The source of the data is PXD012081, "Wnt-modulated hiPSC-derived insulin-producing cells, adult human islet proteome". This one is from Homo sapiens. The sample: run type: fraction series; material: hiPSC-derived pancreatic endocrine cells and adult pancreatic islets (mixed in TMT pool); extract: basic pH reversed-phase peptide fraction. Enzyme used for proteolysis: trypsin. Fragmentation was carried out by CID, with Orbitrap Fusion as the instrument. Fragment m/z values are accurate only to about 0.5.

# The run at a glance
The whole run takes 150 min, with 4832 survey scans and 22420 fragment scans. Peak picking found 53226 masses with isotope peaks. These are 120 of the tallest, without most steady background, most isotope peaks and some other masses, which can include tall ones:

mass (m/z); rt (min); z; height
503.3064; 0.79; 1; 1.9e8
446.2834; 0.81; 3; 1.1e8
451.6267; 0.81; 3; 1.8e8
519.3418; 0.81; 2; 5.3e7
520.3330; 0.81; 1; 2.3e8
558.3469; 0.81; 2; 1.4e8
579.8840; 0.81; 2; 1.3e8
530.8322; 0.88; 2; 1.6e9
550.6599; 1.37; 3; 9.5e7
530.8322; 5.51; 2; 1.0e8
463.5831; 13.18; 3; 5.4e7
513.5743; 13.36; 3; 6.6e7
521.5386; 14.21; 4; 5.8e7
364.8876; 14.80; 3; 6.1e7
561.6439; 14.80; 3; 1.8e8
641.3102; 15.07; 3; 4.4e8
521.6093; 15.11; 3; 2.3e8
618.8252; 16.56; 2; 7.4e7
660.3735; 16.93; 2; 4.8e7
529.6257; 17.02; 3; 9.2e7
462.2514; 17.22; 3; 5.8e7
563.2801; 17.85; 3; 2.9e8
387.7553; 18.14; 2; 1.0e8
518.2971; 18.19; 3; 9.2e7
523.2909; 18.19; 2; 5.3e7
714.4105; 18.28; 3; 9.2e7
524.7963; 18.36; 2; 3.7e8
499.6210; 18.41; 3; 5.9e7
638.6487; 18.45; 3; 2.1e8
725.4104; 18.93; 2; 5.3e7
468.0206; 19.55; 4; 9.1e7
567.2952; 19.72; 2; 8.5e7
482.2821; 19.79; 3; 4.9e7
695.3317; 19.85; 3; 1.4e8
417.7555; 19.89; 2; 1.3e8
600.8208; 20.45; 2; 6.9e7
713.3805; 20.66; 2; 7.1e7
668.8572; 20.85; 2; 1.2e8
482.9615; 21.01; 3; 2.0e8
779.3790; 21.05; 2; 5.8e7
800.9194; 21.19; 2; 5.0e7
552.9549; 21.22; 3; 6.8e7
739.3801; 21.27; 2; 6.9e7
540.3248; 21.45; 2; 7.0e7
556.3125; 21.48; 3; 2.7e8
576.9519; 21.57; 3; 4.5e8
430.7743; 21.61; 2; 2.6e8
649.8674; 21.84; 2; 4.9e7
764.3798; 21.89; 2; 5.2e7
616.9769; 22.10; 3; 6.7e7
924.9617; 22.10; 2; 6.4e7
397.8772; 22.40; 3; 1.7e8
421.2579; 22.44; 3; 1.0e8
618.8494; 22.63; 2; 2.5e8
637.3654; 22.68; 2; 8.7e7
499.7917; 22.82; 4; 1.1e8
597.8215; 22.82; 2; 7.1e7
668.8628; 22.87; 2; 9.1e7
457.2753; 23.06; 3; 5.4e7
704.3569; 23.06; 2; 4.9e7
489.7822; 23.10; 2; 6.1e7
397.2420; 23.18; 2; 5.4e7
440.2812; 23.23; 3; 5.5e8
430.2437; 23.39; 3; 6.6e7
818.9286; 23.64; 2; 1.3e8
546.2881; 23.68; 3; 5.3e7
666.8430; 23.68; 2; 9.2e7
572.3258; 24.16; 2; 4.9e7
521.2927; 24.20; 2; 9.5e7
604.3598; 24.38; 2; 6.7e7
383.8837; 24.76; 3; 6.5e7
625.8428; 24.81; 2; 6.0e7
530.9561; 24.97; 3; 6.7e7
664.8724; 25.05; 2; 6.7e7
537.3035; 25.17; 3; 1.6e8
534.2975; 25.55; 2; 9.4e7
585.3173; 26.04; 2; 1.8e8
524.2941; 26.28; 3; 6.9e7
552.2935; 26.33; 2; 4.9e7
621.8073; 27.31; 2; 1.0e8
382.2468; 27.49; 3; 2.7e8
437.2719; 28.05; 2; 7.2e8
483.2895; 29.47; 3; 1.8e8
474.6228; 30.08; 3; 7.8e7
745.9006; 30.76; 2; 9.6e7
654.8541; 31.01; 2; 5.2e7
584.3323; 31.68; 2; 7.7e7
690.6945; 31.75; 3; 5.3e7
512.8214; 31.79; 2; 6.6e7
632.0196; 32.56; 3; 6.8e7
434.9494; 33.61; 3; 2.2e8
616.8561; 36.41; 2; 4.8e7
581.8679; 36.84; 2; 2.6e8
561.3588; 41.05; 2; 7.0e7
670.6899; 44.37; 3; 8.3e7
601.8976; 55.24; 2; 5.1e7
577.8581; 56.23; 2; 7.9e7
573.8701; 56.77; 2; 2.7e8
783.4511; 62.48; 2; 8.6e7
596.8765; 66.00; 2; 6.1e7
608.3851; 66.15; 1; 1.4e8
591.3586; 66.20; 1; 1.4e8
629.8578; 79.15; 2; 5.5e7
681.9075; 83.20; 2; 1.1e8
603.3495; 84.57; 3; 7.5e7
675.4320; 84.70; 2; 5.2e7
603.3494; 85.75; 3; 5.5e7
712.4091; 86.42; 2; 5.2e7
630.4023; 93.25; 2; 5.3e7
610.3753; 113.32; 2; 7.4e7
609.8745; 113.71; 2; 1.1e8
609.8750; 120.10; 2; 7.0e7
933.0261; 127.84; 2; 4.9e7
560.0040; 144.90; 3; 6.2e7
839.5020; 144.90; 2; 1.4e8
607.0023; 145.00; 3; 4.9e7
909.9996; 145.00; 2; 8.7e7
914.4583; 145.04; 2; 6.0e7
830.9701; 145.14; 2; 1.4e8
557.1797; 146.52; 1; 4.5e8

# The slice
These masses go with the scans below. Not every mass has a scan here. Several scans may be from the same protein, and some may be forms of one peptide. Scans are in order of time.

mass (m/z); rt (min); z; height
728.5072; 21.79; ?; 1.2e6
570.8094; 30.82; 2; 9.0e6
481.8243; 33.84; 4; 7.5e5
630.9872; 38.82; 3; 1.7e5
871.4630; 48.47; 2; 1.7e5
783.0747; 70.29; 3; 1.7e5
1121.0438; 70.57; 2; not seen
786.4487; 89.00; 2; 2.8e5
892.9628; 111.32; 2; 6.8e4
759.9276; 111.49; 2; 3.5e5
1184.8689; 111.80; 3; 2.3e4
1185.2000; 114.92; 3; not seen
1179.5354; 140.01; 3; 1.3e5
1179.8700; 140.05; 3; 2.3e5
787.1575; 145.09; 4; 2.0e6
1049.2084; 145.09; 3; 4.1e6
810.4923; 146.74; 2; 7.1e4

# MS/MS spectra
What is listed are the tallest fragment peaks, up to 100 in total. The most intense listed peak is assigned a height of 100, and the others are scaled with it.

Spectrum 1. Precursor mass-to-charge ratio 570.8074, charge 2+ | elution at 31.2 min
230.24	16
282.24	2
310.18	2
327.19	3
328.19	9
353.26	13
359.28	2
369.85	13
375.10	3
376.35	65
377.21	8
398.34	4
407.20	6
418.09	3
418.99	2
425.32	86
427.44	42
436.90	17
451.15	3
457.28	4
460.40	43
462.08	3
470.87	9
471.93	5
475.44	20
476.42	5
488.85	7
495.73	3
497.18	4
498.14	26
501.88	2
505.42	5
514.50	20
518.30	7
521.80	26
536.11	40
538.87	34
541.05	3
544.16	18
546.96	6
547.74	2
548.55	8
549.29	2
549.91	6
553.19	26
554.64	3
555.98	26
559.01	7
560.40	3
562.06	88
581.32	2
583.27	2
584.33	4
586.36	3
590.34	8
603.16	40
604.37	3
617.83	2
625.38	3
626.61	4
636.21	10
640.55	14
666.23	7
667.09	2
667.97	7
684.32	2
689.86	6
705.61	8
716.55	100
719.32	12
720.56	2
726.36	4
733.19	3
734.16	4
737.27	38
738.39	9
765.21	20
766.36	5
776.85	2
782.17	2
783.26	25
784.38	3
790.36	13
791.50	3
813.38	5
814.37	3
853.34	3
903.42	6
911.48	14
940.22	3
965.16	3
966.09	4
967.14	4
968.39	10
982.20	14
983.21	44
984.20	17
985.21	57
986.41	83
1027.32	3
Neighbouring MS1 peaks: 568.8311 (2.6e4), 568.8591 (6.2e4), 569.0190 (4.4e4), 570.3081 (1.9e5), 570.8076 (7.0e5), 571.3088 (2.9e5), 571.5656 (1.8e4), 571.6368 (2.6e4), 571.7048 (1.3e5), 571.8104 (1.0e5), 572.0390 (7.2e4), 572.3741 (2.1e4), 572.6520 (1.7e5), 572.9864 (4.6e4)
Interpretation: none found

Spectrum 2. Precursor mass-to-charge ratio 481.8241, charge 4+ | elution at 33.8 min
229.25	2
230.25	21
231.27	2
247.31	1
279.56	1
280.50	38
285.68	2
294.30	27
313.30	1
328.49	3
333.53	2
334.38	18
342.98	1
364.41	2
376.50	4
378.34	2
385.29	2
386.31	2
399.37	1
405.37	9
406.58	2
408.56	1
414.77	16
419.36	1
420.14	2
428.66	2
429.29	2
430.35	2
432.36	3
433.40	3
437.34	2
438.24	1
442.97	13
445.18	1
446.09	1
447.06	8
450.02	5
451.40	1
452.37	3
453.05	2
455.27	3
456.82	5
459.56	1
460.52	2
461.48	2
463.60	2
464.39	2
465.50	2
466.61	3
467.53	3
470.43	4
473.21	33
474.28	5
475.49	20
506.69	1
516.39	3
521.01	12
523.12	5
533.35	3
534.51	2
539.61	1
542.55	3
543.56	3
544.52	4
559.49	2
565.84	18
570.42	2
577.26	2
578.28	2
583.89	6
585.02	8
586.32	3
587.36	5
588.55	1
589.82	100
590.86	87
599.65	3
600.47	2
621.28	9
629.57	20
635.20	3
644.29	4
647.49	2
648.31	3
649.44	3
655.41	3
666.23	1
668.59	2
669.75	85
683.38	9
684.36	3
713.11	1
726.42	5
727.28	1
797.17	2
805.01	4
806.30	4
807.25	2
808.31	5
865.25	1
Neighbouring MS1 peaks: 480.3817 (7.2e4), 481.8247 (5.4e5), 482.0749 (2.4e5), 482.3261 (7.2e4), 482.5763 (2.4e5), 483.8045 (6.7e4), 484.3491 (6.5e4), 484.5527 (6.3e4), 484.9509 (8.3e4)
Interpretation: [TMT6plex]-K[TMT6plex]PAEK[TMT6plex]PLPK[TMT6plex] (near certain)
Peak identities: 294.30: b1²⁺, 414.77: b5³⁺, 442.97: b4²⁺, 447.06: b6³⁺ or y8³⁺, 473.21: y2, 474.28: y2+i, 521.01: y5²⁺, 586.32: y3, 587.36: b1, 588.55: b1+i, 621.28: b5²⁺ or y7²⁺, 669.75: y8²⁺ or b6²⁺, 683.38: y4

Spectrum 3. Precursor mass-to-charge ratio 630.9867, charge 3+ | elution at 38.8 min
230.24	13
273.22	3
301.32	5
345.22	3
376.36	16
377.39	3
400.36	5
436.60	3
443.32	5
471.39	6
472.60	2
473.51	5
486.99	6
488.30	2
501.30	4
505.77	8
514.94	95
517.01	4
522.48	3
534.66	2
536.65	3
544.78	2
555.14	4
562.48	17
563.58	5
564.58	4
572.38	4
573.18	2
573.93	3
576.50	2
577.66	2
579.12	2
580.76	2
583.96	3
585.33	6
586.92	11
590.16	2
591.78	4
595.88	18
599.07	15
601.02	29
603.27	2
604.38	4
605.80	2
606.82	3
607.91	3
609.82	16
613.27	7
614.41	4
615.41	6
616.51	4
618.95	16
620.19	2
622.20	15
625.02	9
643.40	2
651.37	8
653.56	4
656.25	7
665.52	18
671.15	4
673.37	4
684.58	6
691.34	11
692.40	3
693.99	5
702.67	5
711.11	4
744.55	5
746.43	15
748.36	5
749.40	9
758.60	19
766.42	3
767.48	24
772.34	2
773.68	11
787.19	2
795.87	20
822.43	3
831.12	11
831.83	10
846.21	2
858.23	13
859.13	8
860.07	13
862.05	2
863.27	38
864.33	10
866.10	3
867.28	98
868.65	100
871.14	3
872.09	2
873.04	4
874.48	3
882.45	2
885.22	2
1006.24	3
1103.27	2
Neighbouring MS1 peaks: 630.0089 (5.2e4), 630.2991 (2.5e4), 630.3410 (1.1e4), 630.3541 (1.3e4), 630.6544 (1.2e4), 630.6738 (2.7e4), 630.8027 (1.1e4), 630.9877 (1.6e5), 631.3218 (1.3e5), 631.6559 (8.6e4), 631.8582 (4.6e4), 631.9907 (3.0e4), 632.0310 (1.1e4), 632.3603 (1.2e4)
Interpretation: [TMT6plex]-AVANYDSVEEGEK[TMT6plex] with a sodium ion in place of a proton (+21.982 Da); the site is not settled (very likely)
Peak identities: 273.22: a1, 301.32: b1, 376.36: y1, 377.39: y1+i, 400.36: b2, 443.32: a3, 514.94: y7²⁺, 562.48: y3, 563.58: y3+i, 572.38: y8²⁺, 585.33: b4, 601.02: b9²⁺, 625.02: precursor-H2O³⁺, 665.52: b10²⁺, 673.37: y4-H2O, 691.34: y4, 692.40: y4+i, 746.43: y11²⁺, 748.36: b5, 749.40: b12-H2O²⁺, 758.60: b12²⁺, 795.87: y12²⁺, 863.27: b6, 864.33: b6+i

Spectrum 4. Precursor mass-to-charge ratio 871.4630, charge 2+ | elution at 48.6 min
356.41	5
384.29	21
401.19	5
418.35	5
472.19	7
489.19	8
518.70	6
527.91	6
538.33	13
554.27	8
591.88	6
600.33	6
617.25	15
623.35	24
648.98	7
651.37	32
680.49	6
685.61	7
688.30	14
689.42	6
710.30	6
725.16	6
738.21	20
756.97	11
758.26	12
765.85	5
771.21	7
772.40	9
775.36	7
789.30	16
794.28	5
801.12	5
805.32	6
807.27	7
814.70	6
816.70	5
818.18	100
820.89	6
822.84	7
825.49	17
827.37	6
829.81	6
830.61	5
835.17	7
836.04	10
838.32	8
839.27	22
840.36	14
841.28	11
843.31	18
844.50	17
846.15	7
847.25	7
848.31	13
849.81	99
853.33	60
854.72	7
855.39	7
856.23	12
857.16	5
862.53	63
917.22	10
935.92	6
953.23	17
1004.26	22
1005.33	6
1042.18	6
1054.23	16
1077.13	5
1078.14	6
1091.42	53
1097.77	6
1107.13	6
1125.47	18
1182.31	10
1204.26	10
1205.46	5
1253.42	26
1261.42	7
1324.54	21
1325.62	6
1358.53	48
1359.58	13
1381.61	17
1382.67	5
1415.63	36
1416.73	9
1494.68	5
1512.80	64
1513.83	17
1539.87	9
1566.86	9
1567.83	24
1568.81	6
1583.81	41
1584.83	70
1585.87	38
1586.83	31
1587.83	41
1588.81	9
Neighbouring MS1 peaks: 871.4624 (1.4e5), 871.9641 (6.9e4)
Interpretation: [TMT6plex]-PGPGLSSQTAGAAGWR (near certain)
Peak identities: 384.29: b2, 401.19: y3-NH3, 472.19: y4-NH3, 489.19: y4, 538.33: b4, 617.25: y6, 623.35: a5, 651.37: b5, 688.30: y7, 689.42: y7+i, 710.30: a6, 738.21: b6, 771.21: y8-H2O, 789.30: y8, 807.27: b7-H2O, 825.49: b7, 862.53: precursor-H2O²⁺, 917.22: y9, 953.23: b8, 1004.26: y10, 1005.33: y10+i, 1054.23: b9, 1091.42: y11, 1125.47: b10, 1182.31: b11, 1204.26: y12, 1253.42: b12, 1261.42: y13, 1324.54: b13, 1325.62: b13+i, 1358.53: y14, 1359.58: y14+i, 1381.61: b14, 1382.67: b14+i, 1415.63: y15, 1416.73: y15+i, 1567.83: b15, 1568.81: b15+i

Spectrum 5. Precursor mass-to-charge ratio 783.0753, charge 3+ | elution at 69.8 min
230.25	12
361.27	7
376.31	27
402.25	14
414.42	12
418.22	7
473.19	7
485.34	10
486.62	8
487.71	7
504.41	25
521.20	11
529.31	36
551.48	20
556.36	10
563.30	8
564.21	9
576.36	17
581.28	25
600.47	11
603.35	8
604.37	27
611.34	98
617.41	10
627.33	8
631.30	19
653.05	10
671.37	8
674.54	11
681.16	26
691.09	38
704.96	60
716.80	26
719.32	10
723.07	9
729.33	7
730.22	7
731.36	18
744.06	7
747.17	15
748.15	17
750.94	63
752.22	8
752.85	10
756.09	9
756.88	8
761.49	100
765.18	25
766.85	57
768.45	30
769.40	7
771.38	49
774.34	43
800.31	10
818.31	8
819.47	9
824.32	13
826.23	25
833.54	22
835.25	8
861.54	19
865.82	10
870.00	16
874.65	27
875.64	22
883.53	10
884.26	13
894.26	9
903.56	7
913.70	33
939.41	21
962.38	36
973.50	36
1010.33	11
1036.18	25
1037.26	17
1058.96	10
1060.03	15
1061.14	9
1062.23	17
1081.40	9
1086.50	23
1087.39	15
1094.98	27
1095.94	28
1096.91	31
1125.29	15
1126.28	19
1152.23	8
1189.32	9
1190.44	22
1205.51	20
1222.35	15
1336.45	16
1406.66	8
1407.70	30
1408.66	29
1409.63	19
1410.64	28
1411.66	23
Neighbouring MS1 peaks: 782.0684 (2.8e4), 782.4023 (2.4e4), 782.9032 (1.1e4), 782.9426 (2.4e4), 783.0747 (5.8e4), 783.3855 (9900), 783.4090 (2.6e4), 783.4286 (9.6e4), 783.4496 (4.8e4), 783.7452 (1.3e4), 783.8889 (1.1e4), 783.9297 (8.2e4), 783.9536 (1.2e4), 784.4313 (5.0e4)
Interpretation: [TMT6plex]-GDGGK[TMT6plex]VEC[Carbamidomethyl]FIGSTPPPDR (near certain)
Peak identities: 402.25: b2, 551.48: b7²⁺, 563.30: y5-H2O, 581.28: y5, 611.34: y14³⁺, 631.30: b8²⁺, 704.96: b9²⁺, 761.49: b10²⁺, 826.23: y8, 833.54: b12²⁺, 884.26: b13²⁺, 939.41: y9, 973.50: y16²⁺, 1086.50: y10

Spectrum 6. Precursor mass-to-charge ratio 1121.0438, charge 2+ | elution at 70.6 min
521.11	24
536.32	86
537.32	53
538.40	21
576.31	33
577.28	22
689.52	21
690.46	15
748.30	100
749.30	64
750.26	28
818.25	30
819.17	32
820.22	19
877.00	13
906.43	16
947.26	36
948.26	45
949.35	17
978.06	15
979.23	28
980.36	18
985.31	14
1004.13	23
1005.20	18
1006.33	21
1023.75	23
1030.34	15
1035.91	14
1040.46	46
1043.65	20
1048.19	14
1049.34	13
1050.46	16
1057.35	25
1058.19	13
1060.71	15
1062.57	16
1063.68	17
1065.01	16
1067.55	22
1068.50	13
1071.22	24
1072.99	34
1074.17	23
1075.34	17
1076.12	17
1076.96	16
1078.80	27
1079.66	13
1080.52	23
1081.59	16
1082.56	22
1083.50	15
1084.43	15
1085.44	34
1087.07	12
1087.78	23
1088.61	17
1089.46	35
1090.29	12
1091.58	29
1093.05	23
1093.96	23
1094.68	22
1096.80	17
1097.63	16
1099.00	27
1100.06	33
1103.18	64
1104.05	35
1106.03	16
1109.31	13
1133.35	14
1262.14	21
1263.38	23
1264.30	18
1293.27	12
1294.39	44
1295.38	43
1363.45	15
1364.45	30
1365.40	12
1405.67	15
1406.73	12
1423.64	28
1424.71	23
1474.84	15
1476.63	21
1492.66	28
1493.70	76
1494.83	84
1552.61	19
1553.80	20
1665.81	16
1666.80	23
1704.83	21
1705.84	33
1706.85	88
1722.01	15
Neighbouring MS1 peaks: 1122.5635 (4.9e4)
Interpretation: [TMT6plex]-AFQLEEGEETEPDC[Carbamidomethyl]K[TMT6plex] picked at isotope +1 (near certain)
Peak identities: 536.32: y2, 576.31: b3, 689.52: b4, 748.30: y4, 818.25: b5, 947.26: b6, 1133.35: b8, 1363.45: b10, 1492.66: b11, 1704.83: b13

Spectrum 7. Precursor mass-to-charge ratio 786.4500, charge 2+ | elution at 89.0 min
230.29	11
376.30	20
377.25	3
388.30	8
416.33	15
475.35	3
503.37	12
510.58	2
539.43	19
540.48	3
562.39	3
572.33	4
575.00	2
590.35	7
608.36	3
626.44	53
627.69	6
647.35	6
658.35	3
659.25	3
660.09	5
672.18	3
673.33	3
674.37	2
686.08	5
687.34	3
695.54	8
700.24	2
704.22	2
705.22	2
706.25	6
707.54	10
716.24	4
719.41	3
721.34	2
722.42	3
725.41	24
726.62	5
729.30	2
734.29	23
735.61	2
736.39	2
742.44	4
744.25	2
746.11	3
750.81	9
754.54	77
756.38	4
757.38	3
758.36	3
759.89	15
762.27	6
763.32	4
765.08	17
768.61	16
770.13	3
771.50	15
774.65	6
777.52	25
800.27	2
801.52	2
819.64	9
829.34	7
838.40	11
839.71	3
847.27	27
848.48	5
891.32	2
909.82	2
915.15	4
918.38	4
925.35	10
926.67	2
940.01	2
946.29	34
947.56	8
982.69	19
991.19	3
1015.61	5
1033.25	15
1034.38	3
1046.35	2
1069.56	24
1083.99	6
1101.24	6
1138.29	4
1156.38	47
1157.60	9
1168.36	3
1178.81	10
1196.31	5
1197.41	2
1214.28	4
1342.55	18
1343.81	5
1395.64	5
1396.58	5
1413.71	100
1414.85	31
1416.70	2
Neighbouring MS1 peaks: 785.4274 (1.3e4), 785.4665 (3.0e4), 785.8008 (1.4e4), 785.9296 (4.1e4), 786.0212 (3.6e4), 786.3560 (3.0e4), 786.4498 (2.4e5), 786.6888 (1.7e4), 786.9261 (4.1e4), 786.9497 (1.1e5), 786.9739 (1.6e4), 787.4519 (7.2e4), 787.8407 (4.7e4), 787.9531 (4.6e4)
Interpretation: [TMT6plex]-WSSGSLVSYK[TMT6plex] (very likely)
Peak identities: 376.30: y1, 377.25: y1+i, 388.30: a1, 416.33: b1, 475.35: a2, 503.37: b2, 539.43: y2, 540.48: y2+i, 562.39: a3, 572.33: b3-H2O, 590.35: b3, 608.36: y3-H2O, 626.44: y3, 647.35: b4, 716.24: b5-H2O, 725.41: y4, 734.29: b5, 777.52: precursor-H2O²⁺, 829.34: b6-H2O, 838.40: y5, 847.27: b6, 925.35: y6, 946.29: b7, 982.69: y7, 1015.61: b8-H2O, 1069.56: y8, 1156.38: y9

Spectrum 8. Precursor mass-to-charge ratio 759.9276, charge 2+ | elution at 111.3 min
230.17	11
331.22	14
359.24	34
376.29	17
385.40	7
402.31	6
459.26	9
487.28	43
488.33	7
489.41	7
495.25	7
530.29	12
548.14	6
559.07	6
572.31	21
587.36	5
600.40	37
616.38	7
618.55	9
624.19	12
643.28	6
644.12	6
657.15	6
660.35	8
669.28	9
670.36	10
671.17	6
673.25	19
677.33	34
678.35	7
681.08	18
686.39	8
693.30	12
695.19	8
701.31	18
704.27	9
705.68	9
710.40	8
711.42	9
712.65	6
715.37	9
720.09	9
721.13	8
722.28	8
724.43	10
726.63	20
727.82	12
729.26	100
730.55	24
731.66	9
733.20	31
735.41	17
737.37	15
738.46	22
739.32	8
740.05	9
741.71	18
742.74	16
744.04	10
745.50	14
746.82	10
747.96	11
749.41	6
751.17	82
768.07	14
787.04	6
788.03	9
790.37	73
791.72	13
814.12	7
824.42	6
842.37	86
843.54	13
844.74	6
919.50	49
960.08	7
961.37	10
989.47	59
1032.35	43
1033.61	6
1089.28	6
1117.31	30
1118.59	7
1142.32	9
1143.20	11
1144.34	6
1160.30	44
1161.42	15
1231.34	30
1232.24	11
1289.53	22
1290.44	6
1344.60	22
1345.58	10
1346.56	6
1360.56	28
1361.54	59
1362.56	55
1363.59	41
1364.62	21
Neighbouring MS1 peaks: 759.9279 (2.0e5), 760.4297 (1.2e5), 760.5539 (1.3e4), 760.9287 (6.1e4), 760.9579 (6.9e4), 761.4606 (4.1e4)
Interpretation: [TMT6plex]-EQLELFQNIR (near certain)
Peak identities: 331.22: a1, 359.24: b1, 402.31: y3, 459.26: a2, 487.28: b2, 488.33: b2+i, 530.29: y4, 572.31: a3, 600.40: b3, 660.35: y5-NH3, 677.33: y5, 678.35: y5+i, 701.31: a4, 711.42: b4-H2O, 729.26: b4, 751.17: precursor-H2O²⁺, 790.37: y6, 824.42: b5-H2O, 842.37: b5, 843.54: b5+i, 919.50: y7, 989.47: b6, 1032.35: y8, 1160.30: y9, 1161.42: y9+i, 1231.34: b8, 1232.24: b8+i, 1344.60: b9, 1345.58: b9+i

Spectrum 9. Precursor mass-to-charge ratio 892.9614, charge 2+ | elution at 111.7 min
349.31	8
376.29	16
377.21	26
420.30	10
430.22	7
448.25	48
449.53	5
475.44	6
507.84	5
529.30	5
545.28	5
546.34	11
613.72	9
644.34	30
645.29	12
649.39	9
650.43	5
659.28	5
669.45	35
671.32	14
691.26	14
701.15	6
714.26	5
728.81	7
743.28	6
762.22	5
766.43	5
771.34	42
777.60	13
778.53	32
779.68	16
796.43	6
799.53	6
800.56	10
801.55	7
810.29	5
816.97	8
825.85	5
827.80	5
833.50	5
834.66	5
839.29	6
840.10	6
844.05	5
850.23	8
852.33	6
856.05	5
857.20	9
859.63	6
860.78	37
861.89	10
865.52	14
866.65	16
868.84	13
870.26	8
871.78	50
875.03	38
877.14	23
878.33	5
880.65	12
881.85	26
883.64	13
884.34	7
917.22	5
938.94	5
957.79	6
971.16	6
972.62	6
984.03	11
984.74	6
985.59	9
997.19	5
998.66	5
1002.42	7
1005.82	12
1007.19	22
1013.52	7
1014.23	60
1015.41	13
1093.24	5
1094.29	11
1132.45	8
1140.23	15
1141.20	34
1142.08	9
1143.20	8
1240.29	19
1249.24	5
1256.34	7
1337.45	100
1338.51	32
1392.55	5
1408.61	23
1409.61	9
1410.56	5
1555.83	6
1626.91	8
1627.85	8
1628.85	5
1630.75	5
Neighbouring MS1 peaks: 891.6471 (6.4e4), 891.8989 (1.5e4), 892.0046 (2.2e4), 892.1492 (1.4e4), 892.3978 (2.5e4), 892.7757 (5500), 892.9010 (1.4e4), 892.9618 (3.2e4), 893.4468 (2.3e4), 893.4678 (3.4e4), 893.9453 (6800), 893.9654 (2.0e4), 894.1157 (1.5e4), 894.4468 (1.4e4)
Interpretation: [TMT6plex]-FAPPEPPESWSGVR (near certain)
Peak identities: 349.31: a1, 377.21: b1, 420.30: a2, 430.22: b2-H2O, 448.25: b2, 507.84: y9²⁺, 545.28: b3, 669.45: y12²⁺, 691.26: y6, 743.28: a5, 771.34: b5, 850.23: b6-H2O, 883.64: precursor-H2O²⁺, 917.22: y8, 1014.23: y9, 1015.41: y9+i, 1094.29: b8, 1240.29: y11, 1337.45: y12, 1338.51: y12+i, 1408.61: y13, 1409.61: y13+i

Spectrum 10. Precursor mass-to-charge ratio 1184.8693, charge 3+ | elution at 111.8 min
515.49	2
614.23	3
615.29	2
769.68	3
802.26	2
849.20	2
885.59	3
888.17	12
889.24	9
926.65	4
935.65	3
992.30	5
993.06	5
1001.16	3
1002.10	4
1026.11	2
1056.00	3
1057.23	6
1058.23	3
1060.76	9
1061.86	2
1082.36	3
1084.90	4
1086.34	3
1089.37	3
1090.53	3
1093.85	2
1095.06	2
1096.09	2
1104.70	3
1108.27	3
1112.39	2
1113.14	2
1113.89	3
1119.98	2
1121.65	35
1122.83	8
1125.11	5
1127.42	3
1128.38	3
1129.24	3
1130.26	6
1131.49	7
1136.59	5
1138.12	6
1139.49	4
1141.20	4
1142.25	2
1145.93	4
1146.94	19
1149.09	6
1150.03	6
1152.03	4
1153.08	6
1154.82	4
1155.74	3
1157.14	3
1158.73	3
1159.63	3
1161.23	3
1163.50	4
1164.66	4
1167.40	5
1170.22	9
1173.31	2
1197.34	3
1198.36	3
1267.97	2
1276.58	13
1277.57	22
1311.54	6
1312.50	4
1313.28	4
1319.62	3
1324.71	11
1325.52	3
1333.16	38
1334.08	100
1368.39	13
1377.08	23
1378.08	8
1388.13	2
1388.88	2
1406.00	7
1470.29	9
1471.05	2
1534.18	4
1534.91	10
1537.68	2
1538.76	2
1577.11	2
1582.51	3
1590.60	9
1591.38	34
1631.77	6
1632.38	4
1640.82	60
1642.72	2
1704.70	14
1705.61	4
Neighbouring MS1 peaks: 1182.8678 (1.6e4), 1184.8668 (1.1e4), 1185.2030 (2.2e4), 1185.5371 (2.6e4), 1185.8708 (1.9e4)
Interpretation: [TMT6plex]-GNSYQM[Oxidation]MDHLDC[Carbamidomethyl]ATNEENPVISGEQIVQQ (likely); alternatively [TMT6plex]-GNSYQMM[Oxidation]DHLDC[Carbamidomethyl]ATNEENPVISGEQIVQQ (long shot)
These differ only in where the modification sits.
Peak identities (best match): 888.17: y8, 889.24: y8+i, 1121.65: b17²⁺, 1276.58: b20²⁺, 1311.54: y12, 1312.50: y12+i, 1333.16: b21²⁺, 1368.39: b22-NH3²⁺, 1377.08: b22²⁺, 1537.68: b11, 1538.76: b11+i, 1590.60: b26²⁺

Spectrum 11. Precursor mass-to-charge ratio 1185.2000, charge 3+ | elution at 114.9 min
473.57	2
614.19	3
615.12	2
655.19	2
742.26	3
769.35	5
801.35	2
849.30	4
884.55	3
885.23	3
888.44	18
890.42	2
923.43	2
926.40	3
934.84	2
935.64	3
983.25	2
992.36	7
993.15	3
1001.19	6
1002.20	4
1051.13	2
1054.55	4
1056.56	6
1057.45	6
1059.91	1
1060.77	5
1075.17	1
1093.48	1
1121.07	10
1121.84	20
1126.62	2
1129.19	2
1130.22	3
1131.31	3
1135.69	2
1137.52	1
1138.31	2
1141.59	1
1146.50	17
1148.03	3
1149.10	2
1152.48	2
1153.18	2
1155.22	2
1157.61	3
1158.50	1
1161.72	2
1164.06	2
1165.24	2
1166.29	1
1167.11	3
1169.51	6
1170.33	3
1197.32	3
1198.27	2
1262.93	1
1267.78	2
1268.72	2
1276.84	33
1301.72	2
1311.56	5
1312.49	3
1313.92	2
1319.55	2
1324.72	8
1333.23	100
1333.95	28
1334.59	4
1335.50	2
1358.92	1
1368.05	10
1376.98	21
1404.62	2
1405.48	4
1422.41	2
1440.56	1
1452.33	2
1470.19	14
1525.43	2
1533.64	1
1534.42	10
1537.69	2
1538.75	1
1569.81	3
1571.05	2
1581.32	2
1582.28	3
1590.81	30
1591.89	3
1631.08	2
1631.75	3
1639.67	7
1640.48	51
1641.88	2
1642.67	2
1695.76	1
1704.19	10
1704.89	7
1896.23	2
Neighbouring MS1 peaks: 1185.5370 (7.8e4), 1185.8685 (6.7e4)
Interpretation: [TMT6plex]-GNSYQM[Oxidation]MDHLDC[Carbamidomethyl]ATN[Deamidated]EENPVISGEQIVQQ (toss-up); alternatively [TMT6plex]-GNSYQM[Oxidation]MDHLDC[Carbamidomethyl]ATNEEN[Deamidated]PVISGEQIVQQ (long shot); alternatively [TMT6plex]-GNSYQMM[Oxidation]DHLDC[Carbamidomethyl]ATN[Deamidated]EENPVISGEQIVQQ (long shot)
These differ only in where the modification sits.
Peak identities (best match): 769.35: b11²⁺, 849.30: b12²⁺, 888.44: y8, 926.40: b6, 935.64: b14²⁺, 1121.84: b17²⁺, 1276.84: b20²⁺, 1311.56: y12, 1312.49: y12+i, 1324.72: b21-H2O²⁺, 1333.23: b21²⁺, 1368.05: b22-H2O²⁺, 1376.98: b22²⁺, 1404.62: b10-H2O, 1452.33: y25²⁺, 1470.19: b24²⁺, 1534.42: b25²⁺, 1537.69: b11, 1538.75: b11+i, 1569.81: y14, 1590.81: b26²⁺, 1640.48: b27²⁺, 1704.19: b28²⁺

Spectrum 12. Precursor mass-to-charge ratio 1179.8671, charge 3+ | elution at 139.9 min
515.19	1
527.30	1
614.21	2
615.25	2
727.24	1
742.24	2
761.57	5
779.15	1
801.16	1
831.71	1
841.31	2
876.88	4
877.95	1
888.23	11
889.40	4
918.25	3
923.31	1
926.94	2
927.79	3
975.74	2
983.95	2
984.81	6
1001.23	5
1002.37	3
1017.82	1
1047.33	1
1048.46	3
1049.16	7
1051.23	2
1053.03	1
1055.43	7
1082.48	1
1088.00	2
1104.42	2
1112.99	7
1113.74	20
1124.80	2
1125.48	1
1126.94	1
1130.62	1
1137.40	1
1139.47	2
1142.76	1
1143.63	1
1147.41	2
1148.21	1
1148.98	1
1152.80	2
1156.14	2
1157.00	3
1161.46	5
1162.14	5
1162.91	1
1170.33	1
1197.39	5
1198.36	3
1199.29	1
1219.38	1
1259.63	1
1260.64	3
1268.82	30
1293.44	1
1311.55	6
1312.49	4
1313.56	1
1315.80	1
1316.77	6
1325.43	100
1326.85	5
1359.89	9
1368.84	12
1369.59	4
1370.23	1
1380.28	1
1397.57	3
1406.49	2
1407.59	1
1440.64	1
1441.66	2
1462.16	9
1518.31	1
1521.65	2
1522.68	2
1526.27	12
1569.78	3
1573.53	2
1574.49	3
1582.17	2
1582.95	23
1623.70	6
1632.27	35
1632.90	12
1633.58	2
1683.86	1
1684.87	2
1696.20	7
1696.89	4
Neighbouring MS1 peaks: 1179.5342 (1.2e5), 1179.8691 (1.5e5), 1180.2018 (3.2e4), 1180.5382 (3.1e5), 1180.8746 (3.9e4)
Interpretation: [TMT6plex]-GNSYQMMDHLDC[Carbamidomethyl]ATN[Deamidated]EENPVISGEQIVQQ (likely); alternatively [TMT6plex]-GNSYQMMDHLDC[Carbamidomethyl]ATNEEN[Deamidated]PVISGEQIVQQ (long shot)
These differ only in where the modification sits.
Peak identities (best match): 876.88: b13²⁺, 888.23: y8, 889.40: y8+i, 918.25: b14-H2O²⁺, 984.81: b15²⁺, 1001.23: y9, 1002.37: y9+i, 1049.16: b16²⁺, 1113.74: b17²⁺, 1197.39: y11, 1198.36: y11+i, 1268.82: b20²⁺, 1311.55: y12, 1312.49: y12+i, 1325.43: b21²⁺, 1359.89: b22-H2O²⁺, 1368.84: b22²⁺, 1397.57: b23²⁺, 1462.16: b24²⁺, 1521.65: b11, 1522.68: b11+i, 1526.27: b25²⁺, 1569.78: y14, 1582.95: b26²⁺, 1632.27: b27²⁺, 1696.20: b28²⁺

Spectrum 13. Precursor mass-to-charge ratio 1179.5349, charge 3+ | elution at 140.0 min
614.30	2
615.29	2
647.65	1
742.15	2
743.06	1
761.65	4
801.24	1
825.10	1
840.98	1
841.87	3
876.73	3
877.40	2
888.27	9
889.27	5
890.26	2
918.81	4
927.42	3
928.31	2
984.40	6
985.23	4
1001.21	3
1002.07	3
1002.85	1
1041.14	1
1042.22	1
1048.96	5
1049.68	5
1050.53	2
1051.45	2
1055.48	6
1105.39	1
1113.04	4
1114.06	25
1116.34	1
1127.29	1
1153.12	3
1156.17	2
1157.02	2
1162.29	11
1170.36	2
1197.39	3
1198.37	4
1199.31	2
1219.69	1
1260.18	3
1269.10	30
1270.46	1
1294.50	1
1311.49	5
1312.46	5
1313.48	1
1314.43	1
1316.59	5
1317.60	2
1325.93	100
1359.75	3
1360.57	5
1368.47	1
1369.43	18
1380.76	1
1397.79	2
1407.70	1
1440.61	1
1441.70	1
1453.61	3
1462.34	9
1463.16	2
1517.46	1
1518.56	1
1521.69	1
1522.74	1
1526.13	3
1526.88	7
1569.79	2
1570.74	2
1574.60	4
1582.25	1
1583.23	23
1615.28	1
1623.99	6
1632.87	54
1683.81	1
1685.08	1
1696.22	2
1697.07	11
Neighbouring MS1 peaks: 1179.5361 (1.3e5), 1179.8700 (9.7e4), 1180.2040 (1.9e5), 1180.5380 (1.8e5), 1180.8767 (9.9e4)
Interpretation: [TMT6plex]-GNSYQMMDHLDC[Carbamidomethyl]ATNEENPVISGEQIVQQ (near certain)
Peak identities: 888.27: y8, 889.27: y8+i, 927.42: b14²⁺, 1048.96: b16²⁺, 1162.29: b18-NH3²⁺, 1311.49: y12, 1312.46: y12+i, 1359.75: b22-H2O²⁺

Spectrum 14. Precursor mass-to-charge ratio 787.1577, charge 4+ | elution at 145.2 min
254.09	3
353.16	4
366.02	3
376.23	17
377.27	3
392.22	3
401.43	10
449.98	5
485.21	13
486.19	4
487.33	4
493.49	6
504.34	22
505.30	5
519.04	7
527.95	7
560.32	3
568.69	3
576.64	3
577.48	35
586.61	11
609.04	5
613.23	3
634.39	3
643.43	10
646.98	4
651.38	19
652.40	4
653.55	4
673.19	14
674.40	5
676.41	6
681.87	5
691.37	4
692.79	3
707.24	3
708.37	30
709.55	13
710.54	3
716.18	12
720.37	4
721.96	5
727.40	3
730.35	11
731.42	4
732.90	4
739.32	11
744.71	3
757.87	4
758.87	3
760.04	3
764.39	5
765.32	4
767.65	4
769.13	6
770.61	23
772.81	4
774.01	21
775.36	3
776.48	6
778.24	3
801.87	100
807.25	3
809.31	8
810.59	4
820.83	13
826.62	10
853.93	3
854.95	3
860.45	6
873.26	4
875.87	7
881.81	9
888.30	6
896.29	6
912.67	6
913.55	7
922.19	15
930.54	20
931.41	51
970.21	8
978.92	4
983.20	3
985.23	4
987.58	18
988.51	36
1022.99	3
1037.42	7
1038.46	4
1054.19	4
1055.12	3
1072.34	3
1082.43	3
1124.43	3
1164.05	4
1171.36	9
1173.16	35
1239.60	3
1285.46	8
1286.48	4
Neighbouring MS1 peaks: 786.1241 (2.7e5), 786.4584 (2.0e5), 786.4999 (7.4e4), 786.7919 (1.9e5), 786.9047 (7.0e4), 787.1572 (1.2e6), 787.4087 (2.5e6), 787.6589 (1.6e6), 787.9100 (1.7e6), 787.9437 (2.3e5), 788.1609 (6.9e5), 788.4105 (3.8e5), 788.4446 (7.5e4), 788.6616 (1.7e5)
Interpretation: [TMT6plex]-SWGIGAPSSVNPGYC[Carbamidomethyl]VSLTSSTGFQK[TMT6plex] (near certain)
Peak identities: 376.23: y1, 377.27: y1+i, 401.43: b6²⁺, 485.21: b2-H2O, 486.19: b2-H2O+i, 504.34: y2, 505.30: y2+i, 560.32: b3, 651.38: y3, 652.40: y3+i, 691.37: y4-NH3, 708.37: y4, 709.55: y4+i, 720.37: b13²⁺, 730.35: b5, 731.42: b5+i, 801.87: b14²⁺, 853.93: y13²⁺, 881.81: b15²⁺, 931.41: b16²⁺ or y15²⁺, 1173.16: y20²⁺

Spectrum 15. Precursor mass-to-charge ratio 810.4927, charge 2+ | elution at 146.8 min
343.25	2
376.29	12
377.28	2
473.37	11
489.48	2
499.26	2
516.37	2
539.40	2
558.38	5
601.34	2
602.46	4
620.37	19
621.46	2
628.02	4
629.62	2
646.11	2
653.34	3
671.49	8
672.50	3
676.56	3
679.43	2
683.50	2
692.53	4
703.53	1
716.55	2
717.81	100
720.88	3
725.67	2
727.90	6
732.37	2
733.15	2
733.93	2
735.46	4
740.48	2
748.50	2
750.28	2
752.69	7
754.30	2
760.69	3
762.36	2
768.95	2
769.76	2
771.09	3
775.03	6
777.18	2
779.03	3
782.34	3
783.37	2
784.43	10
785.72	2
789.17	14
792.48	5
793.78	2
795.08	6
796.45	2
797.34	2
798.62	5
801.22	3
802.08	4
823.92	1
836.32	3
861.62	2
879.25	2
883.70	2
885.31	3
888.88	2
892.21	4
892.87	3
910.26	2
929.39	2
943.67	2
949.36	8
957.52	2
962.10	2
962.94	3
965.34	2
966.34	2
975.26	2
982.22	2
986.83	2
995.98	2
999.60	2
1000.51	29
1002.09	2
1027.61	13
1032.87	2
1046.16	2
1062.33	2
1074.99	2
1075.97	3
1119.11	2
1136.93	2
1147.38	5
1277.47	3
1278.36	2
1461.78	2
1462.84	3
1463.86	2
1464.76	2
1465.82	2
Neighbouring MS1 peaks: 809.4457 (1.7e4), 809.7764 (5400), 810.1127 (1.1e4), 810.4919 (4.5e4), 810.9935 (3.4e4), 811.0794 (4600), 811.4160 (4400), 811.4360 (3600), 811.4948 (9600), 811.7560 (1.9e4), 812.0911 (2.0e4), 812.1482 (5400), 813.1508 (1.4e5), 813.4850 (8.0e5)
Interpretation: [TMT6plex]-LSQILTDFPK[TMT6plex] (near certain)
Peak identities: 376.29: y1, 377.28: y1+i, 473.37: y2, 558.38: b3, 602.46: y3-H2O, 620.37: y3, 621.46: y3+i, 653.34: b4-H2O, 671.49: b4, 672.50: b4+i, 735.46: y4, 784.43: b5, 836.32: y5, 949.36: y6, 1000.51: b7

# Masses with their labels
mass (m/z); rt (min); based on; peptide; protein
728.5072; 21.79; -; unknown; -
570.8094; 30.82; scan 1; unknown; -
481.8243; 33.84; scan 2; [TMT6plex]-K[TMT6plex]PAEK[TMT6plex]PLPK[TMT6plex]; HDGFL2
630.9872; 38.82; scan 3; [TMT6plex]-AVANYDSVEEGEK[TMT6plex] plus a sodium ion in place of a proton (+21.982 Da), site not determined; HSD17B4
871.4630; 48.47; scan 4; [TMT6plex]-PGPGLSSQTAGAAGWR; COIL
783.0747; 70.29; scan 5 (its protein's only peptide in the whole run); [TMT6plex]-GDGGK[TMT6plex]VEC[Carbamidomethyl]FIGSTPPPDR; KIRREL1 (rests on one peptide)
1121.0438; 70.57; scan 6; [TMT6plex]-AFQLEEGEETEPDC[Carbamidomethyl]K[TMT6plex] picked at isotope +1; COIL
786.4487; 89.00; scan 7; [TMT6plex]-WSSGSLVSYK[TMT6plex]; REG1A (or a close relative)
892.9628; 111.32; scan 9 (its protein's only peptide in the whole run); [TMT6plex]-FAPPEPPESWSGVR; CES2 (rests on one peptide)
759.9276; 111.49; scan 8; [TMT6plex]-EQLELFQNIR; GTPBP4
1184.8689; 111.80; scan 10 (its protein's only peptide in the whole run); [TMT6plex]-GNSYQM[Oxidation]MDHLDC[Carbamidomethyl]ATNEENPVISGEQIVQQ (site uncertain); SPPL2A (rests on one peptide)
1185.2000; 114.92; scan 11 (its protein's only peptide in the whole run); [TMT6plex]-GNSYQM[Oxidation]MDHLDC[Carbamidomethyl]ATN[Deamidated]EENPVISGEQIVQQ (site uncertain); SPPL2A (rests on one peptide)
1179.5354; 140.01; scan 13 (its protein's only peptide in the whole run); [TMT6plex]-GNSYQMMDHLDC[Carbamidomethyl]ATNEENPVISGEQIVQQ; SPPL2A (rests on one peptide)
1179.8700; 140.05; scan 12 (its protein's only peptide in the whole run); [TMT6plex]-GNSYQMMDHLDC[Carbamidomethyl]ATN[Deamidated]EENPVISGEQIVQQ (site uncertain); SPPL2A (rests on one peptide)
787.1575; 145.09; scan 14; [TMT6plex]-SWGIGAPSSVNPGYC[Carbamidomethyl]VSLTSSTGFQK[TMT6plex]; REG1A
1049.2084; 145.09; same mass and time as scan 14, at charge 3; [TMT6plex]-SWGIGAPSSVNPGYC[Carbamidomethyl]VSLTSSTGFQK[TMT6plex]; REG1A
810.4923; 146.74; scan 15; [TMT6plex]-LSQILTDFPK[TMT6plex]; GTPBP4

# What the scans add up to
- Scans 4 and 6: 2 peptides of Coilin (COIL, P38432). These scans cover residues 113-127 and 353-368 of its 576 residues.
- Scans 7 and 14: 2 peptides of Lithostathine-1-alpha (REG1A, P05451). These scans cover residues 113-148 of its 166 residues. 1 of the peptides could also come from a close relative.
- Scans 8 and 15: 2 peptides of GTP-binding protein 4 (GTPBP4, Q9BZE4). These scans cover residues 62-71 and 267-276 of its 634 residues.